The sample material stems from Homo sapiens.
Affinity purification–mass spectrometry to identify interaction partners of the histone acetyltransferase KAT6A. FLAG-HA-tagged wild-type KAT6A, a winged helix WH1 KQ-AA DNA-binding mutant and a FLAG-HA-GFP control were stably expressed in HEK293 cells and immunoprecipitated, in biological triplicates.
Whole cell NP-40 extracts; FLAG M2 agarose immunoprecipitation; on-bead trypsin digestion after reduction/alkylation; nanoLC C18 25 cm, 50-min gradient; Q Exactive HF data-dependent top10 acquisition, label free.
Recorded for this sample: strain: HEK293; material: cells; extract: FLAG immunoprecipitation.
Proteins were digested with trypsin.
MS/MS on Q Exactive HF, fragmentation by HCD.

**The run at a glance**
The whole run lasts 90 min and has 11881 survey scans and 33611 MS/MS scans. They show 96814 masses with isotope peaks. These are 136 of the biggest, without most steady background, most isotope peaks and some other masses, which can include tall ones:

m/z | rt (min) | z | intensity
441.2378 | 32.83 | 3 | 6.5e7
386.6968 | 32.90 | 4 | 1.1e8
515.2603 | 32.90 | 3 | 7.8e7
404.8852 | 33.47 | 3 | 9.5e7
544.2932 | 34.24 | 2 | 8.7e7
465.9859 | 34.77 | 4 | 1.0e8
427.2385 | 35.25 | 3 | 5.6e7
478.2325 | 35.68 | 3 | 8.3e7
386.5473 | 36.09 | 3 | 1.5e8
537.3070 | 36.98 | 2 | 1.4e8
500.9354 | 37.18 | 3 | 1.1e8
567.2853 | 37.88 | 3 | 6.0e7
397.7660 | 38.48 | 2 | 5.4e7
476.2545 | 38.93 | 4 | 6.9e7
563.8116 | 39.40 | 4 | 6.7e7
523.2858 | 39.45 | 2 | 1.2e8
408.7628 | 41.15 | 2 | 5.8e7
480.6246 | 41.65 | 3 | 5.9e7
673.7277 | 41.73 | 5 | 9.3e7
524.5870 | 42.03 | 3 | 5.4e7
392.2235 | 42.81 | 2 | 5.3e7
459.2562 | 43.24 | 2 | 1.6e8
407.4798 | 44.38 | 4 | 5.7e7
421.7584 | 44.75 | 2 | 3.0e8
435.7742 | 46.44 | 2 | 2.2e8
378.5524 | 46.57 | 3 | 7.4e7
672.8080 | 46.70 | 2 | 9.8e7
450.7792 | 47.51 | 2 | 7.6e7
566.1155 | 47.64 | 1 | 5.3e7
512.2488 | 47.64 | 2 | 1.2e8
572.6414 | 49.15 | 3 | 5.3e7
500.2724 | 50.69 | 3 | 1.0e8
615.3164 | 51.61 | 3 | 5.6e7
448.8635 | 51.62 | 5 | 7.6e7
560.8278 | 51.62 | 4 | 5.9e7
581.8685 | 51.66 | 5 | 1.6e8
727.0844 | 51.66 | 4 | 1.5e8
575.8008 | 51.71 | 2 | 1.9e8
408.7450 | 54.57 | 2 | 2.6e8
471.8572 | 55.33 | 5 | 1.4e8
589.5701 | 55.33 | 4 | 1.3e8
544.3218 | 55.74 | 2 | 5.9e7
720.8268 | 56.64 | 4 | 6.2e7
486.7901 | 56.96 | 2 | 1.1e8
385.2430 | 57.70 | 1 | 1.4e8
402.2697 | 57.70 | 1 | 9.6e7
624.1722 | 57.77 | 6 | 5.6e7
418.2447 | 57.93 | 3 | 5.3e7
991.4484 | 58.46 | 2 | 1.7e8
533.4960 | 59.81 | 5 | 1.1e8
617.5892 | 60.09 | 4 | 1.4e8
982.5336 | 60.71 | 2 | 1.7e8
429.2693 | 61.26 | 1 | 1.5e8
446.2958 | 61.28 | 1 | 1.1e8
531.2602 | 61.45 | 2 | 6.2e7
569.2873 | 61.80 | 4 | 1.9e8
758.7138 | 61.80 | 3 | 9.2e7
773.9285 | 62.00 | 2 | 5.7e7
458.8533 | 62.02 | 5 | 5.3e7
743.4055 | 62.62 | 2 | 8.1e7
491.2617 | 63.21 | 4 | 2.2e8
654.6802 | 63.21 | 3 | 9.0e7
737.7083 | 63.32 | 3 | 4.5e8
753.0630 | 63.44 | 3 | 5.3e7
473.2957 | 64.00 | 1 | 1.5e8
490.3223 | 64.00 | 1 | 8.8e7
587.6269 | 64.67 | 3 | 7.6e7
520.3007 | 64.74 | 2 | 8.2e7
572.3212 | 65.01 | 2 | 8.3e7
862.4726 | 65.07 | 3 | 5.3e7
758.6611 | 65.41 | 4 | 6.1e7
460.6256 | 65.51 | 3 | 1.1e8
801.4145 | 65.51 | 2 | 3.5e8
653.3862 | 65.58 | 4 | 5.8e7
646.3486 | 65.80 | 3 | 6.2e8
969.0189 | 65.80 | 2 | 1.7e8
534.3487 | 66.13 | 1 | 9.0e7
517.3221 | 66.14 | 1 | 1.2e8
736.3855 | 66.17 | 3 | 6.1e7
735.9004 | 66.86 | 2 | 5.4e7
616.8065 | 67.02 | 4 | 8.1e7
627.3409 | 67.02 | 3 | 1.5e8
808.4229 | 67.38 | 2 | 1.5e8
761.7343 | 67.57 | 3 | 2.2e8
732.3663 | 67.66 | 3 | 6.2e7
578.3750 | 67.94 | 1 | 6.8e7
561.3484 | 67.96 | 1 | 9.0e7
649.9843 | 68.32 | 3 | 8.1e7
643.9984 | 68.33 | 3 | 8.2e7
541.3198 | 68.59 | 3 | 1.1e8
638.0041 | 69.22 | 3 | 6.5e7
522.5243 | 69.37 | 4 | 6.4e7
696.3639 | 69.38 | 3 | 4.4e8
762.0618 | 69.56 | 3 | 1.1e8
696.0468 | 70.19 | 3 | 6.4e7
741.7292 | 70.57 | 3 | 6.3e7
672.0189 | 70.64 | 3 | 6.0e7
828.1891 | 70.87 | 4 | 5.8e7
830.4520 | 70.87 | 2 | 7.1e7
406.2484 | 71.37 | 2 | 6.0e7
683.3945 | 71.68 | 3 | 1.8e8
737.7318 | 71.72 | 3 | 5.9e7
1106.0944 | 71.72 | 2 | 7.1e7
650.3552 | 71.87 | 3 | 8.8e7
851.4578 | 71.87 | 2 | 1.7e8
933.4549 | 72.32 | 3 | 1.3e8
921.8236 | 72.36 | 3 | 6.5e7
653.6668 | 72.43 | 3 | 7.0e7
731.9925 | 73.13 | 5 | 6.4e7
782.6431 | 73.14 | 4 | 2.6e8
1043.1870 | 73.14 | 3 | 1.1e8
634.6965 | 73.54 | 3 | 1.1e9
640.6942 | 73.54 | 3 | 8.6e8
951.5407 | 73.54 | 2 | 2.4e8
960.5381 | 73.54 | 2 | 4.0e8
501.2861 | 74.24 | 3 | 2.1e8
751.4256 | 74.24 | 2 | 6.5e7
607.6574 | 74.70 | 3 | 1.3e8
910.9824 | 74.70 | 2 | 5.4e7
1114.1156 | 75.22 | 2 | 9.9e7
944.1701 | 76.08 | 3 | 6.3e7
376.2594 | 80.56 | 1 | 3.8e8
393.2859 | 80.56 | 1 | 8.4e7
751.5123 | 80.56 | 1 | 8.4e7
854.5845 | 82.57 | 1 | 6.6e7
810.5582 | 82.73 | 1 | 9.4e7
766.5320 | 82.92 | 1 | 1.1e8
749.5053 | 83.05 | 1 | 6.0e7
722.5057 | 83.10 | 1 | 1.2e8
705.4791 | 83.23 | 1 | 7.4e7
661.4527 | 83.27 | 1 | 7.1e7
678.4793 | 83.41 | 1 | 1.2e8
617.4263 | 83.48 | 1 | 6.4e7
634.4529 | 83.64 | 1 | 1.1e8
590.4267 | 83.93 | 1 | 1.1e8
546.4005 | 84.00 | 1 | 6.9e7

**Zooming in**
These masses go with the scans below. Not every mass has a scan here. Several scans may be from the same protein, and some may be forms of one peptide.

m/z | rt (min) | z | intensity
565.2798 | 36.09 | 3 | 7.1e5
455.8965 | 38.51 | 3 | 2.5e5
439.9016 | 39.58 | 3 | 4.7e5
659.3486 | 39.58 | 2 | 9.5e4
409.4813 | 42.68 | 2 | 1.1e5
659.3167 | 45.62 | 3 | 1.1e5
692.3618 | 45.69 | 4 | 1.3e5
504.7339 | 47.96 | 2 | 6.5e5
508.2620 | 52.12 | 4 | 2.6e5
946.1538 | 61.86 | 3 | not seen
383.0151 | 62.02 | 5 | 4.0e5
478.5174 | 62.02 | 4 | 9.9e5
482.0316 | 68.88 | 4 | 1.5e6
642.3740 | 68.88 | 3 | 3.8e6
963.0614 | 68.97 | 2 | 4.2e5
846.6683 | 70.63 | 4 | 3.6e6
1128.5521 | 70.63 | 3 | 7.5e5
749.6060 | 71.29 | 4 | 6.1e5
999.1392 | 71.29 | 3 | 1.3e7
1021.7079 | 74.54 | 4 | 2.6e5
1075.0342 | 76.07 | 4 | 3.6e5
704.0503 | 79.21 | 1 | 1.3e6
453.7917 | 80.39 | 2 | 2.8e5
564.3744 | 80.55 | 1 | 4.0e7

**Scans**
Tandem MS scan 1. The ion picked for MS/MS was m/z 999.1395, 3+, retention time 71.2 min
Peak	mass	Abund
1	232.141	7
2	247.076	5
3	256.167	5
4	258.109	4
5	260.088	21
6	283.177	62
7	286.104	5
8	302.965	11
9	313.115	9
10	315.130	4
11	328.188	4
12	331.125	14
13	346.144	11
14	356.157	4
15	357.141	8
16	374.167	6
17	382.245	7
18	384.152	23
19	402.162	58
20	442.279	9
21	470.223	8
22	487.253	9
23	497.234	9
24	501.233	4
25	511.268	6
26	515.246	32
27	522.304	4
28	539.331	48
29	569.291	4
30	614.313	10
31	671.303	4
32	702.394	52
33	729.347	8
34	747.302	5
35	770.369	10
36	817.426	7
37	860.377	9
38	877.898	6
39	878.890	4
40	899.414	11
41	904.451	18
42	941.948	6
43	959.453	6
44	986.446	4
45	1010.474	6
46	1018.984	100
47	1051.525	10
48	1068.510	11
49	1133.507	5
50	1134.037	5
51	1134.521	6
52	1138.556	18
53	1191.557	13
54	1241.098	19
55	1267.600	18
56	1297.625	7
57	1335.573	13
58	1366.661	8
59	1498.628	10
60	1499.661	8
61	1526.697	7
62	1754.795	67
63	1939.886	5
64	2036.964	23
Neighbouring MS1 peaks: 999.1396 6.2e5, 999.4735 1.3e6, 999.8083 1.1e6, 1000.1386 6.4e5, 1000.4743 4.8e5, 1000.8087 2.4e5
Hits:
1. SGDAAIVDMVPGKPMC[Carbamidomethyl]VESFSDYPPLGR | confident, 99%
From: Elongation factor 1-alpha 1 (EEF1A1, P68104) (or a close relative)
Labelled peaks:
y2	232.141
internal-DM	247.076
internal-AAI	256.167
internal-DAA	258.109
b3	260.088
internal-PGK	283.177
b4-H2O	313.115
internal-GDAA	315.130
internal-IVD	328.188
b4	331.125
internal-VDM	346.144
a5	374.167
internal-VPGK	382.245
b5-H2O	384.152
b5	402.162
y4	442.279
a6	487.253
b6-H2O	497.234
internal-PGKPM	511.268
b6	515.246
y5-NH3	522.304
y5	539.331
b7	614.313
internal-PGKPMC[Carbamidomethyl]	671.303
y6	702.394
b8	729.347
y7	817.426
b9	860.377
y15²⁺	877.898
y8	904.451
y16²⁺	941.948
b10	959.453
y18-NH3²⁺	1010.474
y18²⁺	1018.984
y9	1051.525
y19²⁺	1068.510
y20²⁺	1134.037
y10	1138.556
y21²⁺	1191.557
y22²⁺	1241.098
y11	1267.600
y23²⁺	1297.625
y12	1366.661
y13	1526.697
y15	1754.795
y17	1939.886
y18	2036.964

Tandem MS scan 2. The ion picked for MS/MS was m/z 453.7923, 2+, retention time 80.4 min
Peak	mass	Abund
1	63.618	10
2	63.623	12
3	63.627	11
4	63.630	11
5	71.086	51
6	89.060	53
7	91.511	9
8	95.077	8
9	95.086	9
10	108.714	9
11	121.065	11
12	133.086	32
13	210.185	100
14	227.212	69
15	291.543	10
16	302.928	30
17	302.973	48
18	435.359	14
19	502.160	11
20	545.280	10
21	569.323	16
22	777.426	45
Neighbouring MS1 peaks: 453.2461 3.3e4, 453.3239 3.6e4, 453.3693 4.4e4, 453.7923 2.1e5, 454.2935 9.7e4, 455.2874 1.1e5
Hits: unassigned

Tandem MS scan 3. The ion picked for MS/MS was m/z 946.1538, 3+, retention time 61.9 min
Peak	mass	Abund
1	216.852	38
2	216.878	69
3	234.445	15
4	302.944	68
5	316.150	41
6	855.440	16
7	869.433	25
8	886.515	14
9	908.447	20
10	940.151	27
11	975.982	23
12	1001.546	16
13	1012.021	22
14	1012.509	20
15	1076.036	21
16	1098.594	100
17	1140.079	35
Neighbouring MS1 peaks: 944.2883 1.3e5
Hits: unassigned

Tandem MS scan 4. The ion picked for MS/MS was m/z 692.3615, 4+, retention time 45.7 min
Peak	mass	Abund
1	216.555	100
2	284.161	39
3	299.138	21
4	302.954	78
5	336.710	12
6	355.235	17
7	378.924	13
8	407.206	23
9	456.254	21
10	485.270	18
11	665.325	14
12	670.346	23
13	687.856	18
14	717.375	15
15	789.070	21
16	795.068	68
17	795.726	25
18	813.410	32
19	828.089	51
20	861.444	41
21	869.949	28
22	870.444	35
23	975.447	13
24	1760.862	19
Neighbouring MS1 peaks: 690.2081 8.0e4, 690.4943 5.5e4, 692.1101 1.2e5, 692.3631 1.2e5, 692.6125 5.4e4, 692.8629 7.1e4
Hits:
1. SPVVSEQTAKGPIAAGTSDHFTKPSPR selected as M+1 | possible, 60%
From: Histone-lysine N-methyltransferase 2C (KMT2C, Q8NEZ4), if the peptide is right
Labelled peaks:
b3	284.161
y4	456.254
y8²⁺	485.270
y12²⁺	665.325
y26⁴⁺	670.346
precursor-NH3⁴⁺	687.856
y23³⁺	795.068
y24³⁺	828.089
y17-NH3²⁺	861.444
y17²⁺	869.949
y17²⁺ isotope	870.444

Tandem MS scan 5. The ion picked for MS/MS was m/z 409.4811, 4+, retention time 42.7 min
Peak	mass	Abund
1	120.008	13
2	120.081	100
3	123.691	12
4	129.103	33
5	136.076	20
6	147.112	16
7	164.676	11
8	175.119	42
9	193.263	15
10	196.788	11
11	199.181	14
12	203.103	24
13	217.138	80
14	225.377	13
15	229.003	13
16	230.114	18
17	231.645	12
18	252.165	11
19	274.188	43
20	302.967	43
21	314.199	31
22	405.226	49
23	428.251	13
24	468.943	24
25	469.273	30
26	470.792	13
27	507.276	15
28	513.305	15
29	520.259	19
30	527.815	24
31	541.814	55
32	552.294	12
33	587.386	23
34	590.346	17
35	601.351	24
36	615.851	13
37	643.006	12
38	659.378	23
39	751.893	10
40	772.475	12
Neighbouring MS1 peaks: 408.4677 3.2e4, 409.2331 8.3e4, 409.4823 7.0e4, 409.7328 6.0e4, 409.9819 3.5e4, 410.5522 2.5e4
Hits:
1. RKPYRPGIGGFMVR selected as M+1 | probable, 85%
From: Histone-lysine N-methyltransferase 2C (KMT2C, Q8NEZ4) (or a close relative)
Labelled peaks:
immonium F	120.081
immonium Y	136.076
y1	175.119
y2	274.188
y3	405.226
b7²⁺	428.251
b9²⁺	513.305
b10²⁺	541.814
y4	552.294

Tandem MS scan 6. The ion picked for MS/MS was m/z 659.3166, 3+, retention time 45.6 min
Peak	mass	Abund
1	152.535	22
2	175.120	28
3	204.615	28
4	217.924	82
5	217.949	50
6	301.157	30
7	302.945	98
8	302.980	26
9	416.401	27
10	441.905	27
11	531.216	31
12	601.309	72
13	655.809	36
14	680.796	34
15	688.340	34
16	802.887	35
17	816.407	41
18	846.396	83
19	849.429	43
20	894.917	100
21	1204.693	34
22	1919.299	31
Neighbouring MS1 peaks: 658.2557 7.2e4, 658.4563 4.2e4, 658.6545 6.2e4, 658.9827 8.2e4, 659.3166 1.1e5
Hits:
1. VSPSAARDPYDQSPMTPR selected as M+1 | probable, 90%
From: Histone-lysine N-methyltransferase 2C (KMT2C, Q8NEZ4)
Labelled peaks:
y1	175.120
y5²⁺	301.157
y5	601.309
y6	688.340
y14²⁺	802.887
y7	816.407
y15²⁺	846.396
y16²⁺	894.917

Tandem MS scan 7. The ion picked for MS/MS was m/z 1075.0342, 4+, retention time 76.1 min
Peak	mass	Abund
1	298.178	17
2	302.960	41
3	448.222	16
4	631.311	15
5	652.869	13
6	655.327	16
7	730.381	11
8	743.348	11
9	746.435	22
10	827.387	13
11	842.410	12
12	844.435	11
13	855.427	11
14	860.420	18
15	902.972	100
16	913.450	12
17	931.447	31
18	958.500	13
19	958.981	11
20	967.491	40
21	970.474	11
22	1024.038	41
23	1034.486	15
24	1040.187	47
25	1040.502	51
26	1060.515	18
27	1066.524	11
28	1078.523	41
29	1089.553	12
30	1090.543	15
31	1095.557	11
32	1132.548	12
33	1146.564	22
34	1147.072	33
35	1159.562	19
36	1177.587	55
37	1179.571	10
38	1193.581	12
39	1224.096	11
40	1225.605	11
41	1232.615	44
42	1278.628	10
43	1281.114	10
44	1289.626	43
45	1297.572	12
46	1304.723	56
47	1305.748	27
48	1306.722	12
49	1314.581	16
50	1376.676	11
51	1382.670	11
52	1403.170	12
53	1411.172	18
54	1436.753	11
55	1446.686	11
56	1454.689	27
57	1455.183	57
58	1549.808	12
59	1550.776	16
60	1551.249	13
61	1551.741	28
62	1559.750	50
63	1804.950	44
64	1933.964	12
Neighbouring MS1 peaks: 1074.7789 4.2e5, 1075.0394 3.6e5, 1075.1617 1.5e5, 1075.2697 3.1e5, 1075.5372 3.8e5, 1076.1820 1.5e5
Hits:
1. IGYNPDTVAFVPISGWNGDNMLEPSANMPWFKGWKVTR selected as M+2 | probable, 90%
From: Elongation factor 1-alpha 1 (EEF1A1, P68104) (or a close relative)
Labelled peaks:
internal-PIS	298.178
b4	448.222
internal-PDTVAF	631.311
y10²⁺	652.869
b7-H2O	743.348
y6	746.435
b8-H2O	842.410
b8	860.420
y15²⁺	902.972
b9-H2O	913.450
b9	931.447
y16-H2O²⁺	958.500
y16-NH3²⁺	958.981
y16²⁺	967.491
y17²⁺	1024.038
y27³⁺	1040.187
b10-H2O	1060.515
b10	1078.523
y18²⁺	1089.553
y19²⁺	1146.564
y19²⁺ isotope	1147.072
b11-H2O	1159.562
b11	1177.587
y21-NH3²⁺	1224.096
y21²⁺	1232.615
y22-NH3²⁺	1281.114
y22²⁺	1289.626
y10	1304.723
y23²⁺	1382.670
y24²⁺	1411.172
y25²⁺	1454.689
y25²⁺ isotope	1455.183
y12	1549.808
y27-H2O²⁺	1550.776
y27-NH3²⁺	1551.249
y27-NH3²⁺ isotope	1551.741
y27²⁺	1559.750
y15	1804.950
y16	1933.964

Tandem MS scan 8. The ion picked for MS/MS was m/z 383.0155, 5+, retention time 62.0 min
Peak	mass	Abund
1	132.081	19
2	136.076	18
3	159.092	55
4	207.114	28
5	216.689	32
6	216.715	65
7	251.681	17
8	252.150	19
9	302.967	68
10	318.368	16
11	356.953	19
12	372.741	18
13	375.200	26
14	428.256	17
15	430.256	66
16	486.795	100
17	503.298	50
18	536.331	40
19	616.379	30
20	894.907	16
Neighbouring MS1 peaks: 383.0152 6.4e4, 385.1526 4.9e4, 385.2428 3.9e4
Hits:
1. GSFKYAWVLDKLKAER | probable, 90%
From: Elongation factor 1-alpha 1 (EEF1A1, P68104) (or a close relative)
Labelled peaks:
immonium Y	136.076
immonium W	159.092
y4²⁺	252.150
y6²⁺	372.741
y3	375.200
y7²⁺	430.256
y8²⁺	486.795
y4	503.298
y9²⁺	536.331
y5	616.379

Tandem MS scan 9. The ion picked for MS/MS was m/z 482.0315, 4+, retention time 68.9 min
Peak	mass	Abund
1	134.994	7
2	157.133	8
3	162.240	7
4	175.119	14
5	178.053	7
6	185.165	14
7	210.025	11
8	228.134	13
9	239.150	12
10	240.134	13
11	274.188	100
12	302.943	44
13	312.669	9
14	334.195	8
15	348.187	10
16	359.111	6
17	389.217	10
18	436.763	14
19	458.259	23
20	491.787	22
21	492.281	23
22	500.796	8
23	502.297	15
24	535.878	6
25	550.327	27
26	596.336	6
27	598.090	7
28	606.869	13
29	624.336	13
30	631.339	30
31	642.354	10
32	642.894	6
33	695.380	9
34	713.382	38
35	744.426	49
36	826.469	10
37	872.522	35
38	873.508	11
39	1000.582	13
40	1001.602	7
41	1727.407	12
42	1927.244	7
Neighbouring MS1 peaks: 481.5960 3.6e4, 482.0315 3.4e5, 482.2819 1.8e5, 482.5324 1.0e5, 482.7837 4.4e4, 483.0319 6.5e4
Hits:
1. TKIDPSALVQKLELDVR | confident, 99%
From: Ribosome biogenesis protein SLX9 homolog (SLX9, Q9NSI2)
Labelled peaks:
y1	175.119
internal-VQ	228.134
y2	274.188
b6-H2O²⁺	312.669
y8³⁺	334.195
b7-H2O²⁺	348.187
y3	389.217
y7²⁺	436.763
b4	458.259
y8-H2O²⁺	491.787
y8-NH3²⁺	492.281
y8²⁺	500.796
y4	502.297
y9²⁺	550.327
internal-PSALVQ	596.336
y10²⁺	606.869
b6-H2O	624.336
y5	631.339
b6	642.354
b7-H2O	695.380
b7	713.382
y6	744.426
b8	826.469
y7	872.522
y8	1000.582

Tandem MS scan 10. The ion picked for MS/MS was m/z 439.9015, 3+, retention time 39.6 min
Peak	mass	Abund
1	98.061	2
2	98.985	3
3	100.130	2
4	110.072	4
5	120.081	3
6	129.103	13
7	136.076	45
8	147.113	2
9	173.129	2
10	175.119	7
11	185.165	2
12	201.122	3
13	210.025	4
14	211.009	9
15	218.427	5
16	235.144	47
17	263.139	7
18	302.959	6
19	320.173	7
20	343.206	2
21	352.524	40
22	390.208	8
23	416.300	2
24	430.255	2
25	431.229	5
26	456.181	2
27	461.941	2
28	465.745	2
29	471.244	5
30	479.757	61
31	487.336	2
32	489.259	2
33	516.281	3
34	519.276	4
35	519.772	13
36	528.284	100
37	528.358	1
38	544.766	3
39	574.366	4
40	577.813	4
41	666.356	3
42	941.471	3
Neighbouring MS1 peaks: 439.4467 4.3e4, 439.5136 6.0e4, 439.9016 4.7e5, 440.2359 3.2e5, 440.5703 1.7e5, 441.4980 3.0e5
Hits:
1. YVPPSLRDGASR | confident, 99%
From: Eukaryotic translation initiation factor 3 subunit G (EIF3G, O75821)
Labelled peaks:
immonium Y	136.076
internal-SL-CO	173.129
y1	175.119
internal-SL	201.122
a2	235.144
b2	263.139
y9³⁺	320.173
y10³⁺	352.524
y4	390.208
y8²⁺	431.229
y9-NH3²⁺	471.244
y9²⁺	479.757
y10-H2O²⁺	519.276
b10-H2O²⁺	519.772
y10²⁺	528.284
y11²⁺	577.813
internal-PPSLRD	666.356
y9-NH3	941.471

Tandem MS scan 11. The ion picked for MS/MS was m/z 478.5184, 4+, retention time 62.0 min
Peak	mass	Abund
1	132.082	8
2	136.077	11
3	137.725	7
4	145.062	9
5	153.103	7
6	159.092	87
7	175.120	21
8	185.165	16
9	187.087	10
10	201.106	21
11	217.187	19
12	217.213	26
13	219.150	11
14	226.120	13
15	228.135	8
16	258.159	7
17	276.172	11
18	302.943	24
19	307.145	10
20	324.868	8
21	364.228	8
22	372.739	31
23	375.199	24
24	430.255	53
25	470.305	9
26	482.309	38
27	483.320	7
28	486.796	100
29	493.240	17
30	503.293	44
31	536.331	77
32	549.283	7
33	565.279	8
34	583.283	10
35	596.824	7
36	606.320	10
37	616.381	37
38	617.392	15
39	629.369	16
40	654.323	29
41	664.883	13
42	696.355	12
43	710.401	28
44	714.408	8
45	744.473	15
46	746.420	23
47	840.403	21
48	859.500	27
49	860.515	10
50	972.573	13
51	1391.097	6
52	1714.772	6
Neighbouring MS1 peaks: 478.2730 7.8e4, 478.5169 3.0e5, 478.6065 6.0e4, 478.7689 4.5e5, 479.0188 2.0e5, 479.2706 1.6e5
Same neutral mass as scan 8, at another charge and at about the same time. The peaks in common include scan 8's y3, y4, y5, y6²⁺, y7²⁺, y8²⁺ and y9²⁺.
Hits:
1. GSFKYAWVLDKLKAER | confident, 99%
From: Elongation factor 1-alpha 1 (EEF1A1, P68104) (or a close relative)
Labelled peaks:
immonium Y	136.077
b2	145.062
immonium W	159.092
y1	175.120
internal-FK	276.172
y8³⁺	324.868
y6-NH3²⁺	364.228
y6²⁺	372.739
y3	375.199
y7²⁺	430.255
y8²⁺	486.796
y4	503.293
y9²⁺	536.331
internal-KYAW	549.283
b5-H2O	565.279
b5	583.283
y5	616.381
y10²⁺	629.369
b6	654.323
y11²⁺	664.883
y6	744.473
y12²⁺	746.420
b7	840.403
y7	859.500
y8	972.573

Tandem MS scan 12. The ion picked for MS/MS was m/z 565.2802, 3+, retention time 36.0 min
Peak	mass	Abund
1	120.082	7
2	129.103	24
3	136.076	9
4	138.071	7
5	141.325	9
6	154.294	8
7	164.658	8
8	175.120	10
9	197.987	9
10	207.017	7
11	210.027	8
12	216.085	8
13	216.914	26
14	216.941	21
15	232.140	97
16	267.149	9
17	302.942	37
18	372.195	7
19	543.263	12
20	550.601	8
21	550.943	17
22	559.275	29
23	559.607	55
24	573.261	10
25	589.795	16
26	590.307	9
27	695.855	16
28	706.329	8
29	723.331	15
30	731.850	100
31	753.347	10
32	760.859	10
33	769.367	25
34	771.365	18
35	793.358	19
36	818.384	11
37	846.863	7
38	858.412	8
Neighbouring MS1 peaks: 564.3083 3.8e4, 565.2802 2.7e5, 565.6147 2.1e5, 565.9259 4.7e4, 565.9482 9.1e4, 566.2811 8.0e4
Hits:
1. RTEEGPTLSYGRDGR | probable, 90%
From: Matrin-3 (MATR3, P43243)
Labelled peaks:
immonium Y	136.076
y1	175.120
y2	232.140
y5-NH3	543.263
precursor-H2O³⁺	559.275
precursor-NH3³⁺	559.607
b5	573.261
y11²⁺	589.795
y6-NH3	706.329
b13-NH3²⁺	723.331
b13²⁺	731.850
b7-H2O	753.347
y14-NH3²⁺	760.859
y14²⁺	769.367
b7	771.365
y7-NH3	793.358

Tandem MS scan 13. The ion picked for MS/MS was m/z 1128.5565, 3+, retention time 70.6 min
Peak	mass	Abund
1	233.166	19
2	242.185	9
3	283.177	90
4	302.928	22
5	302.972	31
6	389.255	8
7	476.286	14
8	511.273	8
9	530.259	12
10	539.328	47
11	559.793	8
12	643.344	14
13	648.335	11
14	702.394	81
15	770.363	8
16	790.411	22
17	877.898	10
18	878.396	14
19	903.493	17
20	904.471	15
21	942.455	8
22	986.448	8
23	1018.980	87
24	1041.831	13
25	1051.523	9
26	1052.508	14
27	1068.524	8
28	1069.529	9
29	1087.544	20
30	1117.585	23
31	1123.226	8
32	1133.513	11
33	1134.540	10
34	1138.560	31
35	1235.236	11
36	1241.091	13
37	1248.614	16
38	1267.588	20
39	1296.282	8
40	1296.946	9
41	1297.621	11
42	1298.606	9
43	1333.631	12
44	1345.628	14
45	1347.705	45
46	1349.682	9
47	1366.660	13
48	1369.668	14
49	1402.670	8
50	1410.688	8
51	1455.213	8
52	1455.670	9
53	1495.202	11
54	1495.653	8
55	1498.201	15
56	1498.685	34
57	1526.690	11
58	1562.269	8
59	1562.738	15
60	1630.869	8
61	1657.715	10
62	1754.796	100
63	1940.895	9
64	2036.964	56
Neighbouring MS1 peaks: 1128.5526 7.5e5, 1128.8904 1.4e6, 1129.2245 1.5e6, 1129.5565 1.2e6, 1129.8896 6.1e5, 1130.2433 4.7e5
Relative to scan 1, this peptide measures about 388.25 Da heavier. The peaks in common include that scan's y13, y15, y15²⁺, y18, y18²⁺, y19²⁺, y22²⁺ and y23²⁺. Shifted by that mass: scan 1's b3 to 648.335 (b6 here), b5 to 790.411 (b8 here), b6 to 903.493 (b9 here), b8 to 1117.585 (b11 here), b9 to 1248.614 (b12 here).
Hits:
1. FLKSGDAAIVDMVPGKPMC[Carbamidomethyl]VESFSDYPPLGR | confident, 99%
From: Elongation factor 1-alpha 1 (EEF1A1, P68104) (or a close relative)
Labelled peaks:
a2	233.166
internal-LK	242.185
internal-PGK	283.177
b3	389.255
b4	476.286
internal-PGKPM	511.273
y5	539.328
b6	648.335
y6	702.394
b8	790.411
y15²⁺	877.898
y15²⁺ isotope	878.396
b9	903.493
y18²⁺	1018.980
y29³⁺	1041.831
y9	1051.523
y19²⁺	1068.524
b11	1117.585
y10	1138.560
y22²⁺	1241.091
b12	1248.614
y11	1267.588
y23²⁺	1297.621
b13	1347.705
y12	1366.660
y28²⁺	1498.201
y13	1526.690
y29²⁺	1562.269
y14	1657.715
y15	1754.796
y18	2036.964

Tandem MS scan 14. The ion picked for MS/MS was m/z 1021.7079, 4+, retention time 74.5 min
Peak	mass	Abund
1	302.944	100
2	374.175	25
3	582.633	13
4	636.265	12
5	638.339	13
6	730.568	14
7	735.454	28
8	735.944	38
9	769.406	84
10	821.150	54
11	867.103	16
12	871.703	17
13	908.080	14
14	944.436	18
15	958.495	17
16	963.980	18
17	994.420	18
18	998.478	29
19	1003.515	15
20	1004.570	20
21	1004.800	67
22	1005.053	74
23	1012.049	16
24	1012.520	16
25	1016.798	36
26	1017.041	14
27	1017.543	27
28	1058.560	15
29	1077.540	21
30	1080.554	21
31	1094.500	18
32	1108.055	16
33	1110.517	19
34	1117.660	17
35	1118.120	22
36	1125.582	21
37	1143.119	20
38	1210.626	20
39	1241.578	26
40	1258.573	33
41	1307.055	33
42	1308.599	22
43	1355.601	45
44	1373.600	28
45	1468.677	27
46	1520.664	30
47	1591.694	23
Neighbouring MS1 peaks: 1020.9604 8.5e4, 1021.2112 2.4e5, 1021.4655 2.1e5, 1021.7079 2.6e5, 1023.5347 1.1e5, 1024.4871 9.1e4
Hits: none found

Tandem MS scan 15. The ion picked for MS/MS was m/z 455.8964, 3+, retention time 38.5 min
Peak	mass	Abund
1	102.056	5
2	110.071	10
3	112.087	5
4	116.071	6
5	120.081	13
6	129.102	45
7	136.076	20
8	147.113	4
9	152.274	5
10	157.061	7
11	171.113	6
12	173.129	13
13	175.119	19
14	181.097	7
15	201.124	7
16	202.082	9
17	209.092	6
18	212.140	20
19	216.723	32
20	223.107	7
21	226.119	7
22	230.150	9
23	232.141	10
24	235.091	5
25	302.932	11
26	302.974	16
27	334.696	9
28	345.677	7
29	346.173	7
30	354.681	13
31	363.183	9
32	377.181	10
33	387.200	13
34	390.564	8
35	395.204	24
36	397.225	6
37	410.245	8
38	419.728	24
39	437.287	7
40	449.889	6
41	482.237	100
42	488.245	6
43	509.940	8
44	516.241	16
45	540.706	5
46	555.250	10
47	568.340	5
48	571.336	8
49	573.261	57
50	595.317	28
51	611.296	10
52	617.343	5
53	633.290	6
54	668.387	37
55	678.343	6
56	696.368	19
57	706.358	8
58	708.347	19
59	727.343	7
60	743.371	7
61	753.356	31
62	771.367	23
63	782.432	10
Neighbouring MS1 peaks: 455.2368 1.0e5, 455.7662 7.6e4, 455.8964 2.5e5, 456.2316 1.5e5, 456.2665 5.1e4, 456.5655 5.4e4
Relative to scan 12, this peptide measures about 328.15 Da lighter. Recurring here: scan 12's b5, b7, y1 and y2.
Hits:
1. RTEEGPTLSYGR | confident, 99%
From: Matrin-3 (MATR3, P43243)
Labelled peaks:
immonium E	102.056
immonium R-NH3	112.087
immonium Y	136.076
internal-LS-CO	173.129
y1	175.119
internal-LS	201.124
y2	232.141
b7-H2O²⁺	377.181
b3	387.200
y3	395.204
precursor-H2O³⁺	449.889
y4	482.237
a4	488.245
b4	516.241
b5-H2O	555.250
b5	573.261
y5	595.317
y6	696.368
a7	743.371
b7-H2O	753.356
b7	771.367

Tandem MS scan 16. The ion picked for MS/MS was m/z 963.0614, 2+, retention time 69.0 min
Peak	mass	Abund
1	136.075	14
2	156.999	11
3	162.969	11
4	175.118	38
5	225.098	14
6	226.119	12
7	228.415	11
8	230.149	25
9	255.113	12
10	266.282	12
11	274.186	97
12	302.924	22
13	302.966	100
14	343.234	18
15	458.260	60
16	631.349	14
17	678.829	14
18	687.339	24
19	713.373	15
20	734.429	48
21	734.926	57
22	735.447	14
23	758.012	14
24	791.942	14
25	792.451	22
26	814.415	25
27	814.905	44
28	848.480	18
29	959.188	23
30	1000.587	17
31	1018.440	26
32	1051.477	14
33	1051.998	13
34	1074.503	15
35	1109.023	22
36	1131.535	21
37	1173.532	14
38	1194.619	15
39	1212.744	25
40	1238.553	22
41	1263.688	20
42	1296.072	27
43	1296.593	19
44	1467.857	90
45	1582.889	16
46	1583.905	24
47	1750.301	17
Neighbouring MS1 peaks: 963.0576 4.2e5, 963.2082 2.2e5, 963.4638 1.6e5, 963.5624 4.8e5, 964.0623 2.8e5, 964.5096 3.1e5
Same neutral mass as scan 9, at another charge and at about the same time. The peaks in common include that scan's b4, b7, y1, y2, y5 and y8.
Hits:
1. TKIDPSALVQKLELDVR | confident, 99%
From: Ribosome biogenesis protein SLX9 homolog (SLX9, Q9NSI2)
Labelled peaks:
y1	175.118
b2	230.149
y2	274.186
b3	343.234
b4	458.260
y5	631.349
b7	713.373
y13²⁺	734.429
y13²⁺ isotope	734.926
y14²⁺	791.942
y14²⁺ isotope	792.451
y15²⁺	848.480
y8	1000.587
y10	1212.744
y13	1467.857
y14	1582.889
y14 isotope	1583.905

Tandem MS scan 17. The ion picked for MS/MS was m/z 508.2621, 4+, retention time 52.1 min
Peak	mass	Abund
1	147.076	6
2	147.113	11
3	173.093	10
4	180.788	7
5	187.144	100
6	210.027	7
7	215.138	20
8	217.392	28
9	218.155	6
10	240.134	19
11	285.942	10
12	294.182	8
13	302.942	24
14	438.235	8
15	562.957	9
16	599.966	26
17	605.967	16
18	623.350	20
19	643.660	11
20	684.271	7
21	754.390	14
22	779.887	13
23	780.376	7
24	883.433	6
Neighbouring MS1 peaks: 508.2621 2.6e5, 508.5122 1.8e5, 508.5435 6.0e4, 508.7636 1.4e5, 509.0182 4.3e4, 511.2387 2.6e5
Hits:
1. TIEKFEKEAAEMGKGSFK | confident, 99%
From: Elongation factor 1-alpha 1 (EEF1A1, P68104) (or a close relative)
Labelled peaks:
y1	147.113
a2	187.144
b2	215.138
y2	294.182
y4	438.235
y15³⁺	562.957
y16³⁺	605.967
y6	623.350
y17³⁺	643.660
y7	754.390
y14²⁺	779.887
y8	883.433

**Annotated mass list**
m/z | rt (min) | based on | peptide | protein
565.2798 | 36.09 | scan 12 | RTEEGPTLSYGRDGR | MATR3
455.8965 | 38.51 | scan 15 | RTEEGPTLSYGR | MATR3
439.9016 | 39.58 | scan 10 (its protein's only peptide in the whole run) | YVPPSLRDGASR | EIF3G (rests on one peptide)
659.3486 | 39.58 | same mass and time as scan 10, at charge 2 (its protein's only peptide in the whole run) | YVPPSLRDGASR | EIF3G (rests on one peptide)
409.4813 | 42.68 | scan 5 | RKPYRPGIGGFMVR selected as M+1 | KMT2C (or a close relative)
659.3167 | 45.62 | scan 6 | VSPSAARDPYDQSPMTPR selected as M+1 | KMT2C
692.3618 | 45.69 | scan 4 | SPVVSEQTAKGPIAAGTSDHFTKPSPR selected as M+1 (uncertain) | KMT2C, if the peptide is right
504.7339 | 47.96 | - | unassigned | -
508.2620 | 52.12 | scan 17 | TIEKFEKEAAEMGKGSFK | EEF1A1 (or a close relative)
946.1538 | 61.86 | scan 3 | unassigned | -
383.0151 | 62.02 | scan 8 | GSFKYAWVLDKLKAER | EEF1A1 (or a close relative)
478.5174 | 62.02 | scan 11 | GSFKYAWVLDKLKAER | EEF1A1 (or a close relative)
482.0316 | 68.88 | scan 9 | TKIDPSALVQKLELDVR | SLX9
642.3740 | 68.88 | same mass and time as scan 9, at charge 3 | TKIDPSALVQKLELDVR | SLX9
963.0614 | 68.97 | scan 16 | TKIDPSALVQKLELDVR | SLX9
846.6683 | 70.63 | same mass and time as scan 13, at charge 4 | FLKSGDAAIVDMVPGKPMC[Carbamidomethyl]VESFSDYPPLGR | EEF1A1 (or a close relative)
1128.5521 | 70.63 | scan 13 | FLKSGDAAIVDMVPGKPMC[Carbamidomethyl]VESFSDYPPLGR | EEF1A1 (or a close relative)
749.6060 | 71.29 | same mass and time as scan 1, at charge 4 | SGDAAIVDMVPGKPMC[Carbamidomethyl]VESFSDYPPLGR | EEF1A1 (or a close relative)
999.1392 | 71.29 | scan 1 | SGDAAIVDMVPGKPMC[Carbamidomethyl]VESFSDYPPLGR | EEF1A1 (or a close relative)
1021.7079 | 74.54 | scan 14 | unassigned | -
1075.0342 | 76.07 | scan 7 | IGYNPDTVAFVPISGWNGDNMLEPSANMPWFKGWKVTR selected as M+2 | EEF1A1 (or a close relative)
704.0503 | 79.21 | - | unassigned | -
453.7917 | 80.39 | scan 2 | unassigned | -
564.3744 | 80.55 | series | probably an ethoxylated polymer, one of a series with steps of C2H4O | -

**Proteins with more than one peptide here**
- Scans 1, 7, 8, 11, 13 and 17: 5 peptides of Elongation factor 1-alpha 1 (EEF1A1, P68104). These scans cover residues 38-67, 181-218 and 393-423 of its 462 residues. Each could also come from a close relative.
- Scans 5 and 6: 2 peptides of Histone-lysine N-methyltransferase 2C (KMT2C, Q8NEZ4). These scans cover residues 1275-1288 and 2290-2307 of its 4911 residues. 1 of the peptides could also come from a close relative. Scan 4 may belong here too.
- Scans 12 and 15: 2 peptides of Matrin-3 (MATR3, P43243). These scans cover residues 149-163 of its 847 residues.